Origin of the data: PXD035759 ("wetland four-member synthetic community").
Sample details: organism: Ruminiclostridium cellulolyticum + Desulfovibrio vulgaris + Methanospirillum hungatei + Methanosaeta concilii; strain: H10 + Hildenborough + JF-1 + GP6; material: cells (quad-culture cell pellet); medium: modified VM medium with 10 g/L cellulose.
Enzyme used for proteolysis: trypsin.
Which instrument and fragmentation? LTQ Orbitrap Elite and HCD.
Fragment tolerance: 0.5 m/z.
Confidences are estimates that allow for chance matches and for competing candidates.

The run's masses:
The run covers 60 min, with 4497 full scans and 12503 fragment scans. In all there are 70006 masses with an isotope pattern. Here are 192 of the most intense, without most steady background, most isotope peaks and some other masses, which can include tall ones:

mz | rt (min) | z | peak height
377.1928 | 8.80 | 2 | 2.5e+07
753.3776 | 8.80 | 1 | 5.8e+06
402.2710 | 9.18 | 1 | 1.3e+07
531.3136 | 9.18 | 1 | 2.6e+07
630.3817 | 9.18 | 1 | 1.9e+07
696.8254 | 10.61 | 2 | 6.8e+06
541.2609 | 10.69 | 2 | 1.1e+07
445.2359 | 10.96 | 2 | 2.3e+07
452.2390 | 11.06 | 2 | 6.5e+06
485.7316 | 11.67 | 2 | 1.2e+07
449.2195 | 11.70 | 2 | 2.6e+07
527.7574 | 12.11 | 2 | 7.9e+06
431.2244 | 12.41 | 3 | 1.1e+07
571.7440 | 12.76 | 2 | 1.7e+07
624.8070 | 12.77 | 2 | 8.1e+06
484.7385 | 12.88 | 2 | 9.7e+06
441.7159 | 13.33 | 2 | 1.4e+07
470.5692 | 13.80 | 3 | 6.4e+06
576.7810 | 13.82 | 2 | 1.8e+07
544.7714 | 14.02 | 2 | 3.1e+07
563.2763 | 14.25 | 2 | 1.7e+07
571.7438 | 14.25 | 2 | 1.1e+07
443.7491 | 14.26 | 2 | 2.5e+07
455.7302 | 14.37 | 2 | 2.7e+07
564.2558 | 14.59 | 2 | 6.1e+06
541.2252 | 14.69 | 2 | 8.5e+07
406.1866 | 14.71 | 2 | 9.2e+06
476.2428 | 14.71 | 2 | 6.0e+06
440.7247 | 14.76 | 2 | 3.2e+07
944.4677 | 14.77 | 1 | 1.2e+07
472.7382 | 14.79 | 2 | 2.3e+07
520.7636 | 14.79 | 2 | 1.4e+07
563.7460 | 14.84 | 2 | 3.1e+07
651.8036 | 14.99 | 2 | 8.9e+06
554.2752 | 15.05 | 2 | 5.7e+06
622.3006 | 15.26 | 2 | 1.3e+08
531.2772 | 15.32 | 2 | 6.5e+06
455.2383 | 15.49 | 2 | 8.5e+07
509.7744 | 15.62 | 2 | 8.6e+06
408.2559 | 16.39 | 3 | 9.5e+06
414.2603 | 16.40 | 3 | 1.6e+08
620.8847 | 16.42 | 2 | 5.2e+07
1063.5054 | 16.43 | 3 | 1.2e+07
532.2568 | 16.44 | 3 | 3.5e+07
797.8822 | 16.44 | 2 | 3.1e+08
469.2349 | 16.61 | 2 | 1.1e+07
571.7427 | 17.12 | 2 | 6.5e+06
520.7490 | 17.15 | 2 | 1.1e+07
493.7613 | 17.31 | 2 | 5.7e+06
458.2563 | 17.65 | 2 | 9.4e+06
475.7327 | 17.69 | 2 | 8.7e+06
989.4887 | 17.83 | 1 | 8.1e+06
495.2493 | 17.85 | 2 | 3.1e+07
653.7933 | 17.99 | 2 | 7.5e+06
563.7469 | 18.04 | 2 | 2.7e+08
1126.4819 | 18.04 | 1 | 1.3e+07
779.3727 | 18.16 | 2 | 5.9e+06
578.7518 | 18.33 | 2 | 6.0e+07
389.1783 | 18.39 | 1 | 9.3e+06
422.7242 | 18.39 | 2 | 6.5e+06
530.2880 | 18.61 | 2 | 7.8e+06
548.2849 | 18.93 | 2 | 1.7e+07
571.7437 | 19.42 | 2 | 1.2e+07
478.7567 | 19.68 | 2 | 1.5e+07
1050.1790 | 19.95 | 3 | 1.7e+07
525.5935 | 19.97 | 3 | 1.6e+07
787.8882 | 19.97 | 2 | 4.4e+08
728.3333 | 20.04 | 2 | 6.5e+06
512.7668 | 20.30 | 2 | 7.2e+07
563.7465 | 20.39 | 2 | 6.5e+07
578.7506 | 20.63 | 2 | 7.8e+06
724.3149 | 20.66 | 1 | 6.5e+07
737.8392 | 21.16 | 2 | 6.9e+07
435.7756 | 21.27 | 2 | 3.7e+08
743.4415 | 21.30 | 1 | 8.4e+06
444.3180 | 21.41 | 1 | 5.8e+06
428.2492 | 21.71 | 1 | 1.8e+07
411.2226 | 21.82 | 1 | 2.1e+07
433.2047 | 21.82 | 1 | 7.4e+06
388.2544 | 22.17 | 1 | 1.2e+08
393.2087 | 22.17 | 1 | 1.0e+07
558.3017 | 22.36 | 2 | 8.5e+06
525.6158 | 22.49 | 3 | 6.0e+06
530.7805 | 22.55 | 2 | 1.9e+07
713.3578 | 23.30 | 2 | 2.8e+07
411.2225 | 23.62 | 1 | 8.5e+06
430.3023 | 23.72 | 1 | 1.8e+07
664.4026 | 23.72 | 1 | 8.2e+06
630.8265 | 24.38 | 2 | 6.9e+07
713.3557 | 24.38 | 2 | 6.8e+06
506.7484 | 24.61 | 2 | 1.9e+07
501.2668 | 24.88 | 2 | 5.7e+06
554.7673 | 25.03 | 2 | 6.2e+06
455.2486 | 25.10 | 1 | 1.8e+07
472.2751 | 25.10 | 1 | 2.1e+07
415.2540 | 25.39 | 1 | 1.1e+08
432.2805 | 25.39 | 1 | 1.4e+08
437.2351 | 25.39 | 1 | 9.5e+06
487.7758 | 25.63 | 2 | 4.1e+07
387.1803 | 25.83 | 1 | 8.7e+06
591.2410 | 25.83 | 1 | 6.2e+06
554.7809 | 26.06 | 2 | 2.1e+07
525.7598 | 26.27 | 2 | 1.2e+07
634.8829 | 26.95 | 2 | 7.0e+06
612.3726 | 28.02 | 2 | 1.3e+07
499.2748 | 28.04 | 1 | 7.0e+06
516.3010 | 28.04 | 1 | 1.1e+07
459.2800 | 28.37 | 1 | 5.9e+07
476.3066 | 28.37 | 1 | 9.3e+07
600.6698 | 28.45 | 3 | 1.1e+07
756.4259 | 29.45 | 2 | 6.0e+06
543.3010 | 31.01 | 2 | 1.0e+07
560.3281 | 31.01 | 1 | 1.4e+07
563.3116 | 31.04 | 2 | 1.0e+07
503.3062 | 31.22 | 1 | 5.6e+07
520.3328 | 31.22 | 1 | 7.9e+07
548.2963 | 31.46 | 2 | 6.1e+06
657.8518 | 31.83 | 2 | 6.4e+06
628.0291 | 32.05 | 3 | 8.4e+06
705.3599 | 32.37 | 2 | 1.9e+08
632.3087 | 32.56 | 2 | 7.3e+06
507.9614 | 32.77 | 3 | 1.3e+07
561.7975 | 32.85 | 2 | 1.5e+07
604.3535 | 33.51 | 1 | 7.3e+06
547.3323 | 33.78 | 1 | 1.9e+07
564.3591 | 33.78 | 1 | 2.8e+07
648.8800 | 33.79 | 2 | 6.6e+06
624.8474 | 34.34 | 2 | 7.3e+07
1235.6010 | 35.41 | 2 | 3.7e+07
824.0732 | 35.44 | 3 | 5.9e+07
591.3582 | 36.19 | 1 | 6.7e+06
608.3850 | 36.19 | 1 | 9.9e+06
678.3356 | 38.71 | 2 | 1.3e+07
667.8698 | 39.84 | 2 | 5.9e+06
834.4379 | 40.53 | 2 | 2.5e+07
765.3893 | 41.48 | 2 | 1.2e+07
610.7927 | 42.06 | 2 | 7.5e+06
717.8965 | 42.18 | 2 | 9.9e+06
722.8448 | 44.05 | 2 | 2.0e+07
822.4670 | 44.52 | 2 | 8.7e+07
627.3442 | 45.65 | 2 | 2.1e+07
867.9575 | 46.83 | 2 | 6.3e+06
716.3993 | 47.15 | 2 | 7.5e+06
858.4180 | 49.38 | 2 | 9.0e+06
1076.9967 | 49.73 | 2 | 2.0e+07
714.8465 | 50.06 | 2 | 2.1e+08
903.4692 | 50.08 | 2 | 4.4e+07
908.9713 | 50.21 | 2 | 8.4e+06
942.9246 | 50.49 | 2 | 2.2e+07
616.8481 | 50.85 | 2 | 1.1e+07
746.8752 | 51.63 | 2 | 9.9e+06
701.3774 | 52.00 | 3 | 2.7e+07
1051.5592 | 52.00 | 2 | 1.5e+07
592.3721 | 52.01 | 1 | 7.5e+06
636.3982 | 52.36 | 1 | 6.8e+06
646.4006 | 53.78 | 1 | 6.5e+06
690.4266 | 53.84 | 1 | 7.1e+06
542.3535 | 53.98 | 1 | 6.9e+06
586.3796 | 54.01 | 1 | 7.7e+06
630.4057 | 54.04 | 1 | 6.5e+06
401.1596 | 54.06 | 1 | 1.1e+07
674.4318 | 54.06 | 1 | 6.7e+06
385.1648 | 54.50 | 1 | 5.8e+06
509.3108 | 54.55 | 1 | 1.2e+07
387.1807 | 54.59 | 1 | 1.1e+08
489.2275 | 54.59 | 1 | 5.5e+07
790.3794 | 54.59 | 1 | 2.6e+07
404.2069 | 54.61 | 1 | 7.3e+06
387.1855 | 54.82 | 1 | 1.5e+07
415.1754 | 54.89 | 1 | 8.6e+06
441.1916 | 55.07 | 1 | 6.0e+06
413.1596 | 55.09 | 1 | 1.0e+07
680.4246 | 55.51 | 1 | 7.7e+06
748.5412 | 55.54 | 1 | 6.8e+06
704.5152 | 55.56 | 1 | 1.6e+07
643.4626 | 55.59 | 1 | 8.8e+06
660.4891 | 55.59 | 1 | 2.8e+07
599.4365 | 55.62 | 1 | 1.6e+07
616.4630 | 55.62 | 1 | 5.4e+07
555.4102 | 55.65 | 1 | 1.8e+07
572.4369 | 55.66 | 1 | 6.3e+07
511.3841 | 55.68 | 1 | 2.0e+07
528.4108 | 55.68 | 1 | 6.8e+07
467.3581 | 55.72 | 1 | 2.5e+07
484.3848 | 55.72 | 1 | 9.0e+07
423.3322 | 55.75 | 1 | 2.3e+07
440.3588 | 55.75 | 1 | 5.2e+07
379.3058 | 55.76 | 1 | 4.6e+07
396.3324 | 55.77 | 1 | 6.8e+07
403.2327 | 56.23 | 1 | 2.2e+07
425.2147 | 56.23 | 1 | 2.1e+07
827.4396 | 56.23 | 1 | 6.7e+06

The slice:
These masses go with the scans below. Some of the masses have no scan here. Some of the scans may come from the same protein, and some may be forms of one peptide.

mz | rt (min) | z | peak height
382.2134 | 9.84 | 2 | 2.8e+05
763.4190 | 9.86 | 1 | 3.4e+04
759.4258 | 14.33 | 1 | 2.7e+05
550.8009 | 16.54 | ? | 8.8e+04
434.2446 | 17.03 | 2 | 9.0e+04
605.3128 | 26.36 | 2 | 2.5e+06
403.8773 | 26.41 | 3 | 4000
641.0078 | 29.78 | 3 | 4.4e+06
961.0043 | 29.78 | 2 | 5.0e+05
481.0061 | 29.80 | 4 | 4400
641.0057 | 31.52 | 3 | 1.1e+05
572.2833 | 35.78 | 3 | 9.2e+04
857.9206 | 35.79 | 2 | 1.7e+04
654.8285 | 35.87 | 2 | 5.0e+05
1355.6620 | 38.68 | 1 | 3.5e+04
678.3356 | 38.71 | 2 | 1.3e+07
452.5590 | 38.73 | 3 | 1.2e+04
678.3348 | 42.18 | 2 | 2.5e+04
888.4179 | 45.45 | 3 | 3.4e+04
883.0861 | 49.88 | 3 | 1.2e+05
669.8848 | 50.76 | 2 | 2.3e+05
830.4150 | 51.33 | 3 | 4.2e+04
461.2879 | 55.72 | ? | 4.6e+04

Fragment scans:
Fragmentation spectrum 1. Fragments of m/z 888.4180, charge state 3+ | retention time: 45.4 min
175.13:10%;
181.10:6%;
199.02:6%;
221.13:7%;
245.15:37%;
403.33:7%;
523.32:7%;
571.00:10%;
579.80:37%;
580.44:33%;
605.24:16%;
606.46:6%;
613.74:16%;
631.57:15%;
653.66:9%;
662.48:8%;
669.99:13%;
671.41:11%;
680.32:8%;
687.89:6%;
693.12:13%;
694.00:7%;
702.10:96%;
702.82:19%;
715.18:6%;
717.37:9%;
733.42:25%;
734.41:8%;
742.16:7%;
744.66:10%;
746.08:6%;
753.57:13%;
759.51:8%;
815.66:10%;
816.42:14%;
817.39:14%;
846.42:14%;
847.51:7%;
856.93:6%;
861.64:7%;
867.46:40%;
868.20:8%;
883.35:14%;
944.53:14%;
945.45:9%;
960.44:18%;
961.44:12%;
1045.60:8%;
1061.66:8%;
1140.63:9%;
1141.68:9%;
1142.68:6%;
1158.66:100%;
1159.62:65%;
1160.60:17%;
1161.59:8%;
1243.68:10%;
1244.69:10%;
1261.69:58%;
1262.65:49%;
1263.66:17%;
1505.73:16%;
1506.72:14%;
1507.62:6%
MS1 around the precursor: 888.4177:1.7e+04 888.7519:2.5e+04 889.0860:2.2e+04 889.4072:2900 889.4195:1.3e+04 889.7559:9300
Rank 1: FTLW[Dioxidation]HVQTTDPM[Oxidation]PTNIQSDIDR
Probability: 85%
Runners-up: something else (15%)
Source protein: Extracellular solute-binding protein family 1 (Ccel_1133, B8HZZ0)
Peak assignments:
  175.13 y1
  221.13 a2
  403.33 y3
  523.32 b8 2+
  579.80 y10 2+
  580.44 b4
  605.24 y5
  631.57 b10 2+
  653.66 y11 2+
  693.12 y12-H2O 2+
  702.10 y12 2+
  717.37 b5
  733.42 y6
  734.41 y6 13C
  753.57 b12 2+
  759.51 y13 2+
  816.42 b6
  846.42 y7
  847.51 y7 13C
  944.53 b7
  945.45 b7 13C
  960.44 y8
  961.44 y8 13C
  1045.60 b8
  1061.66 y9
  1140.63 y10-H2O
  1141.68 y10-NH3
  1158.66 y10
  1159.62 y10 13C
  1243.68 b10-H2O
  1244.69 b10-NH3
  1261.69 b10
  1262.65 b10 13C
  1505.73 b12
  1506.72 b12 13C

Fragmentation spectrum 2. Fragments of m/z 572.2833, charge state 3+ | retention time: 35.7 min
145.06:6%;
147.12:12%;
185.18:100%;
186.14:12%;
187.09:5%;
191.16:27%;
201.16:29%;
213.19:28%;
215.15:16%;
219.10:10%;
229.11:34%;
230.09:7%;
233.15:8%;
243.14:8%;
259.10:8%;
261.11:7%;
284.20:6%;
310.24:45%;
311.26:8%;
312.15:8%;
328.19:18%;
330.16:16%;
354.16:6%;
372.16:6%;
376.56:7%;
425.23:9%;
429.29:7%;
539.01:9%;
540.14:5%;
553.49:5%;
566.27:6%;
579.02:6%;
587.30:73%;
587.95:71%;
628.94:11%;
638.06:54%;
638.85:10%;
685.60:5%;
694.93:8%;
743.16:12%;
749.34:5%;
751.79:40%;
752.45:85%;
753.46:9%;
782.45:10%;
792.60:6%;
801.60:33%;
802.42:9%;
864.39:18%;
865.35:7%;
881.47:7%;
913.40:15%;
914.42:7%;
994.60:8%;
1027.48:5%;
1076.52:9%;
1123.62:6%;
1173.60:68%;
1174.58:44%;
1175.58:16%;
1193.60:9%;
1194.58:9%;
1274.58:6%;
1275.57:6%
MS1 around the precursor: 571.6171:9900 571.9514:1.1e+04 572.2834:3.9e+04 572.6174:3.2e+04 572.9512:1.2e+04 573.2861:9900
Rank 1: IVDLTPYMNKDDYK
Probability: 99%
Source protein: Extracellular solute-binding protein family 1 (Ccel_1133, B8HZZ0)
Peak assignments:
  147.12 y1
  185.18 a2
  213.19 b2
  310.24 y2
  328.19 b3
  425.23 y3
  539.01 y8 2+
  566.27 prec-H2O 3+
  587.30 y9 2+
  628.94 y10-H2O 2+
  638.06 y10 2+
  751.79 y12 2+
  782.45 y6
  801.60 y13 2+
  913.40 y7
  914.42 y7 13C
  1076.52 y8
  1173.60 y9
  1174.58 y9 13C
  1274.58 y10
  1275.57 y10 13C

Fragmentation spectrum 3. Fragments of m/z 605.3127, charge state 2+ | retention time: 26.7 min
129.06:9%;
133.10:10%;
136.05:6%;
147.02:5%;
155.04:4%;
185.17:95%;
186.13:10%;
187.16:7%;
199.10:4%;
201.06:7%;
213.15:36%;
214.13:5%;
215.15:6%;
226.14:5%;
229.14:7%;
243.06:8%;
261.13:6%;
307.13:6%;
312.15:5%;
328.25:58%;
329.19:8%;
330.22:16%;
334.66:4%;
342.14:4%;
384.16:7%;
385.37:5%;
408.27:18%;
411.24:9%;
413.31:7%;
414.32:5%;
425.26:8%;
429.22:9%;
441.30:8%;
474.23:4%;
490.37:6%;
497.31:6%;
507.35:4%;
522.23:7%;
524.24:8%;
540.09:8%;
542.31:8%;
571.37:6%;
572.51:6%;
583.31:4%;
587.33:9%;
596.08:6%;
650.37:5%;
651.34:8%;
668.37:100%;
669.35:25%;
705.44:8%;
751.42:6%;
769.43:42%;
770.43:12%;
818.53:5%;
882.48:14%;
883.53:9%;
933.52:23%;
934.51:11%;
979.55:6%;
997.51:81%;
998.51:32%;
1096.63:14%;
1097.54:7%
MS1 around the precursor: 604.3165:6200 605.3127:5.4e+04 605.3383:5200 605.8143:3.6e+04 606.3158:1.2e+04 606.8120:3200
Compared with scan 2, the neutral mass is about 505.22 Da lighter. Recurring here: scan 2's b2 and b3. Shifted by that mass: that scan's y7 to 408.27 (y3 here), y8 to 571.37 (y4 here), y9 to 668.37 (y5 here), y10 to 769.43 (y6 here).
Rank 1: IVDLTPYM[Oxidation]NK
Probability: 99%
Source protein: Extracellular solute-binding protein family 1 (Ccel_1133, B8HZZ0)
Peak assignments:
  129.06 y1-H2O
  136.05 immonium Y
  185.17 a2
  213.15 b2
  261.13 y2
  328.25 b3
  408.27 y3
  413.31 a4
  441.30 b4
  542.31 b5
  571.37 y4
  650.37 y5-H2O
  651.34 y5-NH3
  668.37 y5
  669.35 y5 13C
  751.42 y6-H2O
  769.43 y6
  770.43 y6 13C
  882.48 y7
  883.53 y7 13C
  979.55 y8-H2O
  997.51 y8
  998.51 y8 13C
  1096.63 y9
  1097.54 y9 13C

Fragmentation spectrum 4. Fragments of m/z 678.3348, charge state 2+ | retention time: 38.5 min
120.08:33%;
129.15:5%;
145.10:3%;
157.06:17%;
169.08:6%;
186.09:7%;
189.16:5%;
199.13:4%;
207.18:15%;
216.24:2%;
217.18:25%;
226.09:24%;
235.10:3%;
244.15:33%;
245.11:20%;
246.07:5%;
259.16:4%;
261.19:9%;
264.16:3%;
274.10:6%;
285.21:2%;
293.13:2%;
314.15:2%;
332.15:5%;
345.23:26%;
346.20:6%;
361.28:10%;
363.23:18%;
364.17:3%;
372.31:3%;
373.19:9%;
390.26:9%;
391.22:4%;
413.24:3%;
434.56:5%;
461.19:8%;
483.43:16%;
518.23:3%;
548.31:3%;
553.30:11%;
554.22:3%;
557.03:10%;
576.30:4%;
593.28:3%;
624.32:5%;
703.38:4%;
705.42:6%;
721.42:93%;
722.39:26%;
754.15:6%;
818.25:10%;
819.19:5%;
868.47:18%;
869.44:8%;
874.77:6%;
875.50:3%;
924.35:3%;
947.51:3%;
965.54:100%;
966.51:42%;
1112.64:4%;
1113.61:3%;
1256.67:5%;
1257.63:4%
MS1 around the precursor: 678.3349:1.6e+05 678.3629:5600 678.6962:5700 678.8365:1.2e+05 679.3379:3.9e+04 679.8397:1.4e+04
Rank 1: VGSFPFPAYEGGK
Probability: 99%
Source protein: Extracellular solute-binding protein family 1 (Ccel_1133, B8HZZ0)
Peak assignments:
  120.08 immonium F
  157.06 b2
  186.09 y2-H2O
  216.24 a3
  226.09 b3-H2O
  244.15 b3
  261.19 y3
  361.28 y7 2+
  363.23 a4
  372.31 y4-H2O
  373.19 b4-H2O or y4-NH3
  390.26 y4
  391.22 b4
  483.43 y9 2+
  553.30 y5
  554.22 y5 13C
  557.03 y10 2+
  624.32 y6
  703.38 y7-H2O
  721.42 y7
  722.39 y7 13C
  868.47 y8
  869.44 y8 13C
  947.51 y9-H2O
  965.54 y9
  1112.64 y10
  1113.61 y10 13C
  1256.67 y12
  1257.63 y12 13C

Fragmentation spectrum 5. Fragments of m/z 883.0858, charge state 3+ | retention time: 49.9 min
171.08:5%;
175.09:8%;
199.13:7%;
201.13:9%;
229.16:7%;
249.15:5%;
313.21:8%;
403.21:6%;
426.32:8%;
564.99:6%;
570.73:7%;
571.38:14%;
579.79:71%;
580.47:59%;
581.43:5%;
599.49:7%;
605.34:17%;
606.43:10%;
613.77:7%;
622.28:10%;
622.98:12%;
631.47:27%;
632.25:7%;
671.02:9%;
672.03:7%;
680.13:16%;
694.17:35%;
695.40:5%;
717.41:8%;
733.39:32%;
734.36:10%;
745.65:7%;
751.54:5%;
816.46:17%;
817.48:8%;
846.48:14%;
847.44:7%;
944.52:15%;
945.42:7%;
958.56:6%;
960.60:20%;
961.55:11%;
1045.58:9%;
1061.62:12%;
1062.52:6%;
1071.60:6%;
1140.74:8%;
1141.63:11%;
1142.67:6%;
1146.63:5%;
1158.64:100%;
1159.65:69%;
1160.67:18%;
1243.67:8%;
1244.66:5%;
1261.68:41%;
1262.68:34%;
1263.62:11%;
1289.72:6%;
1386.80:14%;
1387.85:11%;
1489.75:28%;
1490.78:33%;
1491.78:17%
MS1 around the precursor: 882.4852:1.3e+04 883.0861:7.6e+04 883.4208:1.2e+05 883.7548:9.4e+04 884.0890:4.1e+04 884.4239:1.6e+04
Against scan 1, the neutral mass is about 16.00 Da lighter. Recurring here: that scan's y3, y5, y6, y7, y8, y9, y10 and y10 2+. Moved by the same mass, divided by the ion's charge: scan 1's b12 to 1489.75, b12 2+ to 745.65, y12 2+ to 694.17, y13 2+ to 751.54.
Rank 1: FTLW[Dioxidation]HVQTTDPMPTNIQSDIDR
Probability: 85%
Runners-up: something else (15%)
Source protein: Extracellular solute-binding protein family 1 (Ccel_1133, B8HZZ0)
Peak assignments:
  175.09 y1
  249.15 b2
  403.21 y3
  579.79 y10 2+
  580.47 b4
  581.43 b4 13C
  605.34 y5
  631.47 b10 2+
  671.02 b11-H2O 2+
  680.13 b11 2+
  694.17 y12 2+
  717.41 b5
  733.39 y6
  734.36 y6 13C
  745.65 b12 2+
  751.54 y13 2+
  816.46 b6
  817.48 b6 13C
  846.48 y7
  847.44 y7 13C
  944.52 b7
  945.42 b7 13C
  960.60 y8
  961.55 y8 13C
  1045.58 b8
  1061.62 y9
  1062.52 y9 13C
  1141.63 y10-NH3
  1142.67 y10-NH3 13C
  1146.63 b9
  1158.64 y10
  1159.65 y10 13C
  1243.67 b10-H2O
  1261.68 b10
  1262.68 b10 13C
  1289.72 y11
  1386.80 y12
  1387.85 y12 13C
  1489.75 b12

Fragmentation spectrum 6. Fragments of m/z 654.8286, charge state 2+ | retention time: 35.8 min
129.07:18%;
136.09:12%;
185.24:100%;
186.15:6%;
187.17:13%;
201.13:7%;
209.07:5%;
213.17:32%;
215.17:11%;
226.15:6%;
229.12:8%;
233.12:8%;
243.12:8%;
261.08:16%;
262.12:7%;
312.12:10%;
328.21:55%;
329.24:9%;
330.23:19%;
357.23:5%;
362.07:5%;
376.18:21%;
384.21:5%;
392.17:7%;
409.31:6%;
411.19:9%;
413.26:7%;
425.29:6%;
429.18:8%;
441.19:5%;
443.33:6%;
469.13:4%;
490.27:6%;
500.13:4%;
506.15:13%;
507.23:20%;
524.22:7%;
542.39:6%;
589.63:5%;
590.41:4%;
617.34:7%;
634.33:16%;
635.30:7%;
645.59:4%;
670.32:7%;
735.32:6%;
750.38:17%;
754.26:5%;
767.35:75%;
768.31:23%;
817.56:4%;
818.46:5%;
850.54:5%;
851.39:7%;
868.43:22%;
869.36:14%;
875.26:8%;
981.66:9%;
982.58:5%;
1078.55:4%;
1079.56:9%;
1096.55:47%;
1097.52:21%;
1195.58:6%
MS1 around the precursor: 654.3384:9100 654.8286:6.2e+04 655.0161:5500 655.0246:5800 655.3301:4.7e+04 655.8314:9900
Relative to scan 2, this peptide measures about 406.19 Da lighter. The peaks in common include scan 2's b2 and b3. Moved by the same mass, divided by the ion's charge: that scan's y6 to 376.18 (y3 here), y7 to 507.23 (y4 here), y8 to 670.32 (y5 here), y9 to 767.35 (y6 here), y9 2+ to 384.21 (y6 2+ here).
Rank 1: IVDLTPYMNKD
Probability: 99%
Source protein: Extracellular solute-binding protein family 1 (Ccel_1133, B8HZZ0)
Peak assignments:
  136.09 immonium Y
  185.24 a2
  213.17 b2
  262.12 y2
  328.21 b3
  376.18 y3
  384.21 y6 2+
  413.26 a4
  441.19 b4
  490.27 y4-NH3
  507.23 y4
  542.39 b5
  670.32 y5
  750.38 y6-NH3
  767.35 y6
  768.31 y6 13C
  850.54 y7-H2O
  851.39 y7-NH3
  868.43 y7
  869.36 y7 13C
  981.66 y8
  982.58 y8 13C
  1078.55 y9-H2O
  1079.56 y9-NH3
  1096.55 y9
  1097.52 y9 13C
  1195.58 y10

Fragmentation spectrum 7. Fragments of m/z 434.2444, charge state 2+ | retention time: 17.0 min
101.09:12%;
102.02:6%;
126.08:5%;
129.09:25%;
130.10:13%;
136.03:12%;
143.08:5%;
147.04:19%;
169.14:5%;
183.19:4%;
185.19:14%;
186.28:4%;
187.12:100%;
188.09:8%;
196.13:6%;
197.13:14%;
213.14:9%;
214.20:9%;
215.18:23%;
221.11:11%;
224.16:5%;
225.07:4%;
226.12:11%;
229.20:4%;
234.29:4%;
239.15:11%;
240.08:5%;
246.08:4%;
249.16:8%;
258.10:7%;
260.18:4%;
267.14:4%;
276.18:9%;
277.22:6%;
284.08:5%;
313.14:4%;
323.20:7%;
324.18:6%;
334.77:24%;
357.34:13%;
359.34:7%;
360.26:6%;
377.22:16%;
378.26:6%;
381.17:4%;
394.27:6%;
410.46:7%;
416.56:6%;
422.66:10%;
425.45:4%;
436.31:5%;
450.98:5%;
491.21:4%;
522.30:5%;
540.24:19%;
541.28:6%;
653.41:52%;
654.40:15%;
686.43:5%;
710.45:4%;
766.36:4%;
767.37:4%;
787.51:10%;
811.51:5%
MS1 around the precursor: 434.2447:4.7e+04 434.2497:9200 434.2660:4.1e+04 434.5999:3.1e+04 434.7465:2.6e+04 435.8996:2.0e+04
Rank 1: TLLYTEK
Probability: 99%
Source protein: Extracellular solute-binding protein family 1 (Ccel_1133, B8HZZ0)
Peak assignments:
  129.09 y1-H2O
  136.03 immonium Y
  147.04 y1
  187.12 a2
  197.13 b2-H2O
  215.18 b2
  276.18 y2
  377.22 y3
  491.21 b4
  522.30 y4-H2O
  540.24 y4
  541.28 y4 13C
  653.41 y5
  654.40 y5 13C
  766.36 y6

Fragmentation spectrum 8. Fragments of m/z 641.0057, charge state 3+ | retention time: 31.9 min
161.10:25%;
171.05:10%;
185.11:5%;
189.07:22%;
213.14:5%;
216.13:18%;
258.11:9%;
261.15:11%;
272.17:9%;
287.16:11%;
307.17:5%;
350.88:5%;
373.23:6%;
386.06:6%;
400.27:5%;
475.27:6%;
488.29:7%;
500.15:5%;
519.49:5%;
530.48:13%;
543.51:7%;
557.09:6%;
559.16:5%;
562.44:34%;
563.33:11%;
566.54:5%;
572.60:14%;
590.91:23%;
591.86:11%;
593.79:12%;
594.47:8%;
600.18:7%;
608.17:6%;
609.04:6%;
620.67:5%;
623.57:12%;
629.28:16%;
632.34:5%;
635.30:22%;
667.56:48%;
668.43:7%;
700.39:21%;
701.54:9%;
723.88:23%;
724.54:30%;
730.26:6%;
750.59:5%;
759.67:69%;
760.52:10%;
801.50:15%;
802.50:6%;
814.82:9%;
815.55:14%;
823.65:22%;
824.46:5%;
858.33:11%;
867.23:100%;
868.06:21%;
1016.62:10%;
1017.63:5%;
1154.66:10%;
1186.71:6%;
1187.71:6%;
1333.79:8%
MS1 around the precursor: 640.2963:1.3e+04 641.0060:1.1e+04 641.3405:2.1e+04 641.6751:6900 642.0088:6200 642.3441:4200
Rank 1: STSQAIFGLSKTPDQVNK
Probability: 99%
Source protein: Extracellular solute-binding protein family 1 (Ccel_1133, B8HZZ0)
Peak assignments:
  161.10 a2
  171.05 b2-H2O
  189.07 b2
  258.11 b3-H2O
  261.15 y2
  350.88 y6 2+
  386.06 b4-H2O
  475.27 b5
  488.29 y4
  593.79 y11 2+
  635.30 prec-H2O 3+
  667.56 y12 2+
  700.39 y6
  701.54 y6 13C
  723.88 y13 2+
  750.59 y14-H2O 2+
  759.67 y14 2+
  801.50 y7
  802.50 y7 13C
  823.65 y15 2+
  867.23 y16 2+
  1016.62 y9
  1017.63 y9 13C
  1186.71 y11
  1333.79 y12

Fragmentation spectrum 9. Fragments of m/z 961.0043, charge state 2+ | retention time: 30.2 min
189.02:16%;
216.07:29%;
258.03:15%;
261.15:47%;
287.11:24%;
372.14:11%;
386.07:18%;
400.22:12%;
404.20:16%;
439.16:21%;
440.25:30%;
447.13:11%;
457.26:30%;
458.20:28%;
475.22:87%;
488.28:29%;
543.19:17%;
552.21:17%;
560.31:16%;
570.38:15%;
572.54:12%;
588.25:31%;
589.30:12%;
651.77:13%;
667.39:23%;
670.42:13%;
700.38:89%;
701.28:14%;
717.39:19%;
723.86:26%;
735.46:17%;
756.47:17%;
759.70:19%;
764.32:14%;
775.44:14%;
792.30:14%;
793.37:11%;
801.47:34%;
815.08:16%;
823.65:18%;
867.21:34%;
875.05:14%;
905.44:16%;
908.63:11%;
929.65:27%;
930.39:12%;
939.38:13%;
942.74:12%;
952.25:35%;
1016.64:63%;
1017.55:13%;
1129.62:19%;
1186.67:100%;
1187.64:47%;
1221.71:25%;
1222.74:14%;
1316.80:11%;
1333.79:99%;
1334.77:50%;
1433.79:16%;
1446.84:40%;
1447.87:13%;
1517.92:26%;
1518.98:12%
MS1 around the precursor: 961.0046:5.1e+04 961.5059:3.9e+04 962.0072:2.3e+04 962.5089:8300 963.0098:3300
The same neutral mass as scan 8, at another charge, but 2 min earlier. Recurring here: scan 8's y9, y11, y12, y12 2+, y13 2+, y14 2+, y15 2+ and y16 2+.
Rank 1: STSQAIFGLSKTPDQVNK
Probability: 99%
Source protein: Extracellular solute-binding protein family 1 (Ccel_1133, B8HZZ0)
Peak assignments:
  189.02 b2
  261.15 y2
  404.20 b4
  457.26 b5-H2O
  475.22 b5
  488.28 y4
  560.31 a6
  570.38 b6-H2O
  588.25 b6
  589.30 b6 13C
  667.39 y12 2+
  700.38 y6
  701.28 y6 13C
  717.39 b7-H2O
  723.86 y13 2+
  735.46 b7
  759.70 y14 2+
  775.44 b8-NH3
  792.30 b8
  801.47 y7
  823.65 y15 2+
  867.21 y16 2+
  905.44 b9
  908.63 y17-H2O 2+
  929.65 y8
  952.25 prec-H2O 2+
  1016.64 y9
  1017.55 y9 13C
  1129.62 y10
  1186.67 y11
  1187.64 y11 13C
  1221.71 b12
  1222.74 b12 13C
  1333.79 y12
  1334.77 y12 13C
  1433.79 b14
  1446.84 y13
  1447.87 y13 13C
  1517.92 y14
  1518.98 y14 13C

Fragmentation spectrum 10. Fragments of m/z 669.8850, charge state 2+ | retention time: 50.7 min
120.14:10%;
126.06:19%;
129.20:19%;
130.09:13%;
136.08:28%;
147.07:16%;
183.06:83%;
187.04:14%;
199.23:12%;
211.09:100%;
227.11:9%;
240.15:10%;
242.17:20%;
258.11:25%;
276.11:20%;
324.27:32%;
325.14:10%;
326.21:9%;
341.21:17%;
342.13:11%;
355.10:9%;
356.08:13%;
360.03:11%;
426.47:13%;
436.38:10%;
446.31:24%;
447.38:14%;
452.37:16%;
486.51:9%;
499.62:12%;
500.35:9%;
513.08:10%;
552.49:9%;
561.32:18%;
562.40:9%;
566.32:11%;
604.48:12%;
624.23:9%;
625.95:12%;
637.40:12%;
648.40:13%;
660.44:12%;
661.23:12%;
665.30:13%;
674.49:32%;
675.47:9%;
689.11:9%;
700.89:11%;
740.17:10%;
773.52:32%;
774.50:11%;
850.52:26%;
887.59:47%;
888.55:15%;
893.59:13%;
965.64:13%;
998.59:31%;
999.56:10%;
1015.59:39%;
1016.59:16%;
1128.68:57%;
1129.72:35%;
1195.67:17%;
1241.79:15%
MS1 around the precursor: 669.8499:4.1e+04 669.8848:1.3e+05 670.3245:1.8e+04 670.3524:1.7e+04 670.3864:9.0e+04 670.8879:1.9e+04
Rank 1: PLLQNVLDAVEK
Probability: 99%
Source protein: Extracellular solute-binding protein family 1 (Ccel_1133, B8HZZ0)
Peak assignments:
  129.20 y1-H2O
  147.07 y1
  183.06 a2
  211.09 b2
  276.11 y2
  324.27 b3
  446.31 y4
  452.37 b4
  561.32 y5
  566.32 b5
  648.40 b6-NH3
  665.30 b6
  674.49 y6
  675.47 y6 13C
  773.52 y7
  774.50 y7 13C
  887.59 y8
  888.55 y8 13C
  893.59 b8
  998.59 y9-NH3
  999.56 y9-NH3 13C
  1015.59 y9
  1016.59 y9 13C
  1128.68 y10
  1129.72 y10 13C
  1241.79 y11

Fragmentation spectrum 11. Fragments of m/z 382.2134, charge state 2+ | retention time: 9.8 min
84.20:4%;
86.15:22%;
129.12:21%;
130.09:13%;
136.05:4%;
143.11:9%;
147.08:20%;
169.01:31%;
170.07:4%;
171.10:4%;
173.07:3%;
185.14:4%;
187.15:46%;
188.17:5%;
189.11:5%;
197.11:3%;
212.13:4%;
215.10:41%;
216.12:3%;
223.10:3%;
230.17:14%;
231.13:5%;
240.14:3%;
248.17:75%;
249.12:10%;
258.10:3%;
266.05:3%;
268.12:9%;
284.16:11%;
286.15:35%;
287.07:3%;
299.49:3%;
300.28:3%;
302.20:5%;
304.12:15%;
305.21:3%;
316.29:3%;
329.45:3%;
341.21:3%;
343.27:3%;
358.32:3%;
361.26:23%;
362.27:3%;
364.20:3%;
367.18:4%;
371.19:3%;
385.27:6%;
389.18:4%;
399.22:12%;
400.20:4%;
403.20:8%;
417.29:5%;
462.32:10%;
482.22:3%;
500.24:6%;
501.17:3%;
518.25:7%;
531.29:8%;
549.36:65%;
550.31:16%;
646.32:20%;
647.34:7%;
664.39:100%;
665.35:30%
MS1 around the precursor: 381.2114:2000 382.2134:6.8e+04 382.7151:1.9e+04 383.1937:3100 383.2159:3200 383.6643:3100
Rank 1: VDSTITK
Probability: 99%
Source protein: Citramalate synthase (Ccel_3433, B8I1T6)
Peak assignments:
  86.15 immonium L/I
  129.12 y1-H2O
  147.08 y1
  187.15 a2
  197.11 b2-H2O
  215.10 b2
  230.17 y2-H2O
  248.17 y2
  284.16 b3-H2O
  302.20 b3
  343.27 y3-H2O
  361.26 y3
  362.27 y3 13C
  385.27 b4-H2O
  403.20 b4
  462.32 y4
  531.29 y5-H2O
  549.36 y5
  550.31 y5 13C
  646.32 y6-H2O
  664.39 y6
  665.35 y6 13C

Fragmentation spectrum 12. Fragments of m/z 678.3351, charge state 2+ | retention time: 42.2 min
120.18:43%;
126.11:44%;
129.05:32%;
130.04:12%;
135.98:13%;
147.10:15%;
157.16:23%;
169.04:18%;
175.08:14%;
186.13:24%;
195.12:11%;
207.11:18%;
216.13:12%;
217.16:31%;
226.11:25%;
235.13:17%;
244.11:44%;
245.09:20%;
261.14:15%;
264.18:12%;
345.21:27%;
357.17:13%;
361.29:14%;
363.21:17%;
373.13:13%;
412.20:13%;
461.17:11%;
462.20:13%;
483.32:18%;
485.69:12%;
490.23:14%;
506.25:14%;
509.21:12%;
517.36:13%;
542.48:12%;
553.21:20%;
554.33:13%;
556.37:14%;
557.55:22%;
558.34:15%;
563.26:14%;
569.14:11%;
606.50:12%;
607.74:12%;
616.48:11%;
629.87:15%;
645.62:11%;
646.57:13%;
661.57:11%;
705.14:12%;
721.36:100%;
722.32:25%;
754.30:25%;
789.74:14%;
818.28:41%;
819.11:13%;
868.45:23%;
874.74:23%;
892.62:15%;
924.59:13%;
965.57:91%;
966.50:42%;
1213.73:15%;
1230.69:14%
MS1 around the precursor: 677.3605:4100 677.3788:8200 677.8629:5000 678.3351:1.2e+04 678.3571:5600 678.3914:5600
The same precursor as scan 4, but 4 min later. Recurring here: that scan's b3, y3, y5, y7, y7 2+, y8, y9 and y9 2+.
Rank 1: VGSFPFPAYEGGK
Probability: 99%
Source protein: Extracellular solute-binding protein family 1 (Ccel_1133, B8HZZ0)
Peak assignments:
  120.18 immonium F
  129.05 a2
  135.98 immonium Y
  147.10 y1
  157.16 b2
  186.13 y2-H2O
  216.13 a3
  226.11 b3-H2O
  244.11 b3
  261.14 y3
  361.29 y7 2+
  363.21 a4
  373.13 b4-H2O or y4-NH3
  483.32 y9 2+
  553.21 y5
  721.36 y7
  722.32 y7 13C
  868.45 y8
  965.57 y9

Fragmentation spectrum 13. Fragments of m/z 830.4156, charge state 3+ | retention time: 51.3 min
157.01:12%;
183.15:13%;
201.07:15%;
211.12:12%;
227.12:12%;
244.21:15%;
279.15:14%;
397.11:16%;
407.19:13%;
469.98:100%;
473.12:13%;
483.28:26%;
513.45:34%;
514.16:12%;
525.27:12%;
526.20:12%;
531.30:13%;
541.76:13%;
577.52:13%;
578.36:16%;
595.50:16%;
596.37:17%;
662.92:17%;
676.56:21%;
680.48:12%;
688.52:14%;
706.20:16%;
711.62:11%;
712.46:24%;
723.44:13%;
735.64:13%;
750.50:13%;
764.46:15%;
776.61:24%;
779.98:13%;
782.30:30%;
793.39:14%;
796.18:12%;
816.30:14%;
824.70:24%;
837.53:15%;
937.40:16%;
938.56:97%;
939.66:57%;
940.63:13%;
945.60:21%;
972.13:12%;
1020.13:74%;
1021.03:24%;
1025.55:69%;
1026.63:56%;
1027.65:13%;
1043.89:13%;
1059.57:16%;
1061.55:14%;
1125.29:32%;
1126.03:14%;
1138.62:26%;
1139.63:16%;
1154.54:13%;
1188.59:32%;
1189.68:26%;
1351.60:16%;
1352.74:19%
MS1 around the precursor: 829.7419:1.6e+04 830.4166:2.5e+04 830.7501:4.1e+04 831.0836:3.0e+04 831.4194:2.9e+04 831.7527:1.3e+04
Rank 1: APSVQLWYDQYLSPELSDLHK
Probability: 99%
Source protein: Extracellular solute-binding protein family 1 (Ccel_1133, B8HZZ0)
Peak assignments:
  469.98 y8 2+
  483.28 b5
  513.45 y9 2+
  578.36 b6-H2O
  596.37 b6
  676.56 b11 2+
  712.46 y6
  776.61 b13 2+
  782.30 b7
  938.56 y8
  939.66 y8 13C
  945.60 b8
  1025.55 y9
  1026.63 y9 13C
  1138.62 y10
  1139.63 y10 13C
  1188.59 b10
  1189.68 b10 13C
  1351.60 b11

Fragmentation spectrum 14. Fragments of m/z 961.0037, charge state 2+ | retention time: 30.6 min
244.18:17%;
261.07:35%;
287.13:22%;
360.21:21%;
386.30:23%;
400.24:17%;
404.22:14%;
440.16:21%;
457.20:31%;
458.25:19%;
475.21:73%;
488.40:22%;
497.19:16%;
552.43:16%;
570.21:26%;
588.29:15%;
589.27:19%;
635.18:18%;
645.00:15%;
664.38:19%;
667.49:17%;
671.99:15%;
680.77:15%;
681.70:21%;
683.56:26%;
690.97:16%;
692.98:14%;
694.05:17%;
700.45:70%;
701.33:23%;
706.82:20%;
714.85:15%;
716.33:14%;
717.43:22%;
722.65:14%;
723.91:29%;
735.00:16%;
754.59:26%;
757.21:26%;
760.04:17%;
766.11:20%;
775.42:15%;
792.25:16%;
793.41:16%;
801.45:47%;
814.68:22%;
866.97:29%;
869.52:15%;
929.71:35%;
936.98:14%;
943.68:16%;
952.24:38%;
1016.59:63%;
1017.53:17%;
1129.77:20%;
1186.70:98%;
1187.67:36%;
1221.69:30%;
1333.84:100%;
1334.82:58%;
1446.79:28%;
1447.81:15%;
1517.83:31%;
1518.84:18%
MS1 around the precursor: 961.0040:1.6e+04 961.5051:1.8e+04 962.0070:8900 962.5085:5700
The same precursor as scan 9 and at about the same time. Recurring here: that scan's y10, y11, y12, y12 2+, y13, y13 2+, y14 and y16 2+.
Rank 1: STSQAIFGLSKTPDQVNK
Probability: 99%
Source protein: Extracellular solute-binding protein family 1 (Ccel_1133, B8HZZ0)
Peak assignments:
  244.18 y2-NH3
  261.07 y2
  360.21 y3
  386.30 b4-H2O
  404.22 b4
  457.20 b5-H2O
  475.21 b5
  488.40 y4
  588.29 b6
  667.49 y12 2+
  700.45 y6
  701.33 y6 13C
  717.43 b7-H2O
  723.91 y13 2+
  775.42 b8-NH3
  801.45 y7
  866.97 y16 2+
  929.71 y8
  952.24 prec-H2O 2+
  1016.59 y9
  1017.53 y9 13C
  1129.77 y10
  1186.70 y11
  1187.67 y11 13C
  1221.69 b12
  1333.84 y12
  1334.82 y12 13C
  1446.79 y13
  1447.81 y13 13C
  1517.83 y14
  1518.84 y14 13C

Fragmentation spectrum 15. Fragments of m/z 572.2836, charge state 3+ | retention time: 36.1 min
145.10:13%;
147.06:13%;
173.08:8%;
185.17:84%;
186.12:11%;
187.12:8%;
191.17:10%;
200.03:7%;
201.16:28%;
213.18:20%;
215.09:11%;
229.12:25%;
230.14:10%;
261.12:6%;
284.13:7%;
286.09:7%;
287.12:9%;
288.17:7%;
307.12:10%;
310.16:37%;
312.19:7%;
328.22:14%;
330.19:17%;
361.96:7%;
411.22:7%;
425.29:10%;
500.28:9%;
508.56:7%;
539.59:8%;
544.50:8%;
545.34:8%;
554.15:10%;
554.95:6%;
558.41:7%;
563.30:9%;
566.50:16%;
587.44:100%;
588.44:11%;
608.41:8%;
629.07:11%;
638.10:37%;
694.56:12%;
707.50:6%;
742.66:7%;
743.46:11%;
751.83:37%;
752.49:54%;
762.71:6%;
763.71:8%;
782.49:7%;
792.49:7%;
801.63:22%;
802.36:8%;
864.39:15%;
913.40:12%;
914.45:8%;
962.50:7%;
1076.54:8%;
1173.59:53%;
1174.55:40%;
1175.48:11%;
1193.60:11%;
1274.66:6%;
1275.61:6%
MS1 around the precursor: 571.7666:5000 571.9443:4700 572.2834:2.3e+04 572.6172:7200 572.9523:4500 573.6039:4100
Same precursor as scan 2 and at about the same time. Shared peaks include scan 2's y7, y8, y9, y9 2+, y10, y10 2+, y12 2+ and y13 2+.
Rank 1: IVDLTPYMNKDDYK
Probability: 99%
Source protein: Extracellular solute-binding protein family 1 (Ccel_1133, B8HZZ0)
Peak assignments:
  147.06 y1
  185.17 a2
  213.18 b2
  310.16 y2
  328.22 b3
  425.29 y3
  566.50 prec-H2O 3+
  587.44 y9 2+
  638.10 y10 2+
  694.56 y11 2+ or b12-H2O 2+
  751.83 y12 2+
  782.49 y6
  792.49 y13-H2O 2+
  801.63 y13 2+
  802.36 b7
  913.40 y7
  914.45 y7 13C
  1076.54 y8
  1173.59 y9
  1174.55 y9 13C
  1274.66 y10
  1275.61 y10 13C

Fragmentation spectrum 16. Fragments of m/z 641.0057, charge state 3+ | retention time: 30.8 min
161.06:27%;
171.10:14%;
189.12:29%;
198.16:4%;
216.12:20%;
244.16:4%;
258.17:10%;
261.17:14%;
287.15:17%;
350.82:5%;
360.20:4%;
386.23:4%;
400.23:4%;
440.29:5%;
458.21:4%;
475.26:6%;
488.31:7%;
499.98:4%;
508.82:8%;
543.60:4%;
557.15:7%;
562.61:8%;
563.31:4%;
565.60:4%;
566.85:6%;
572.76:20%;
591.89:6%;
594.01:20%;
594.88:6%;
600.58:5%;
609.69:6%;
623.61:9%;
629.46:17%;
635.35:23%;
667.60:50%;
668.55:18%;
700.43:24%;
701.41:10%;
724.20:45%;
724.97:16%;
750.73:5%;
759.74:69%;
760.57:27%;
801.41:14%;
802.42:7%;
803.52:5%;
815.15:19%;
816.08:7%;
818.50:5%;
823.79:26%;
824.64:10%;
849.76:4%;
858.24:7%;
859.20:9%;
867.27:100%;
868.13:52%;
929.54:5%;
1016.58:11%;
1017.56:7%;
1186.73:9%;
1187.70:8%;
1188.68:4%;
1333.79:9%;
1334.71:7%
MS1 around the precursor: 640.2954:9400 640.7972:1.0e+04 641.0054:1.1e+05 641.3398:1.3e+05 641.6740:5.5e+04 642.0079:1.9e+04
Same precursor as scan 8. Recurring here: that scan's y11, y11 2+, y12, y12 2+, y13 2+, y14 2+, y15 2+ and y16 2+.
Rank 1: STSQAIFGLSKTPDQVNK
Probability: 99%
Source protein: Extracellular solute-binding protein family 1 (Ccel_1133, B8HZZ0)
Peak assignments:
  161.06 a2
  171.10 b2-H2O
  189.12 b2
  244.16 y2-NH3
  258.17 b3-H2O
  261.17 y2
  350.82 y6 2+
  360.20 y3
  386.23 b4-H2O
  458.21 b5-NH3
  475.26 b5
  488.31 y4
  508.82 y9 2+
  565.60 y10 2+
  594.01 y11 2+
  635.35 prec-H2O 3+
  667.60 y12 2+
  700.43 y6
  701.41 y6 13C
  724.20 y13 2+
  759.74 y14 2+
  801.41 y7
  802.42 y7 13C
  823.79 y15 2+
  867.27 y16 2+
  929.54 y8
  1016.58 y9
  1017.56 y9 13C
  1186.73 y11
  1187.70 y11 13C
  1333.79 y12
  1334.71 y12 13C

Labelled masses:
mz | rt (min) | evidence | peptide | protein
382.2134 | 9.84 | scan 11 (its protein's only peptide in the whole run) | VDSTITK | Citramalate synthase (B8I1T6) (rests on one peptide)
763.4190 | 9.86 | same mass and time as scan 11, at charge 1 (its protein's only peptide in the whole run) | VDSTITK | Citramalate synthase (B8I1T6) (rests on one peptide)
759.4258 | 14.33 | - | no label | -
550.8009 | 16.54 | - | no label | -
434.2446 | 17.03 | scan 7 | TLLYTEK | Extracellular solute-binding protein family 1 (B8HZZ0)
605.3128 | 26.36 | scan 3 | IVDLTPYM[Oxidation]NK | Extracellular solute-binding protein family 1 (B8HZZ0)
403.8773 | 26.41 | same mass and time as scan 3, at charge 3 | IVDLTPYM[Oxidation]NK | Extracellular solute-binding protein family 1 (B8HZZ0)
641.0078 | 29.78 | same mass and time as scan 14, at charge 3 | STSQAIFGLSKTPDQVNK | Extracellular solute-binding protein family 1 (B8HZZ0)
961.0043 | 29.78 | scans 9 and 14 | STSQAIFGLSKTPDQVNK | Extracellular solute-binding protein family 1 (B8HZZ0)
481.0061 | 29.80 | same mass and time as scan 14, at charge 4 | STSQAIFGLSKTPDQVNK | Extracellular solute-binding protein family 1 (B8HZZ0)
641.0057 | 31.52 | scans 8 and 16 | STSQAIFGLSKTPDQVNK | Extracellular solute-binding protein family 1 (B8HZZ0)
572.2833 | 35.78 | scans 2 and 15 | IVDLTPYMNKDDYK | Extracellular solute-binding protein family 1 (B8HZZ0)
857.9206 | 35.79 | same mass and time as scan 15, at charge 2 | IVDLTPYMNKDDYK | Extracellular solute-binding protein family 1 (B8HZZ0)
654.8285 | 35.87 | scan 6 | IVDLTPYMNKD | Extracellular solute-binding protein family 1 (B8HZZ0)
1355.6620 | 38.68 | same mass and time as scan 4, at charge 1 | VGSFPFPAYEGGK | Extracellular solute-binding protein family 1 (B8HZZ0)
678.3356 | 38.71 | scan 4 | VGSFPFPAYEGGK | Extracellular solute-binding protein family 1 (B8HZZ0)
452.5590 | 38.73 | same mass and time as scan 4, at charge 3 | VGSFPFPAYEGGK | Extracellular solute-binding protein family 1 (B8HZZ0)
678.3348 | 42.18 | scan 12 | VGSFPFPAYEGGK | Extracellular solute-binding protein family 1 (B8HZZ0)
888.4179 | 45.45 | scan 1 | FTLW[Dioxidation]HVQTTDPM[Oxidation]PTNIQSDIDR | Extracellular solute-binding protein family 1 (B8HZZ0)
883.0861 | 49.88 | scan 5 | FTLW[Dioxidation]HVQTTDPMPTNIQSDIDR | Extracellular solute-binding protein family 1 (B8HZZ0)
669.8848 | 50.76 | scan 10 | PLLQNVLDAVEK | Extracellular solute-binding protein family 1 (B8HZZ0)
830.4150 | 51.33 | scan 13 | APSVQLWYDQYLSPELSDLHK | Extracellular solute-binding protein family 1 (B8HZZ0)
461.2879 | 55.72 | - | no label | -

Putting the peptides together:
- Scans 1, 2, 3, 4, 5, 6, 7, 8, 9, 10, 12, 13, 14, 15 and 16: 9 peptides of Extracellular solute-binding protein family 1 (Ccel_1133, B8HZZ0). These scans cover residues 58-79, 133-146, 286-292, 317-329 and 389-439 of its 451 residues.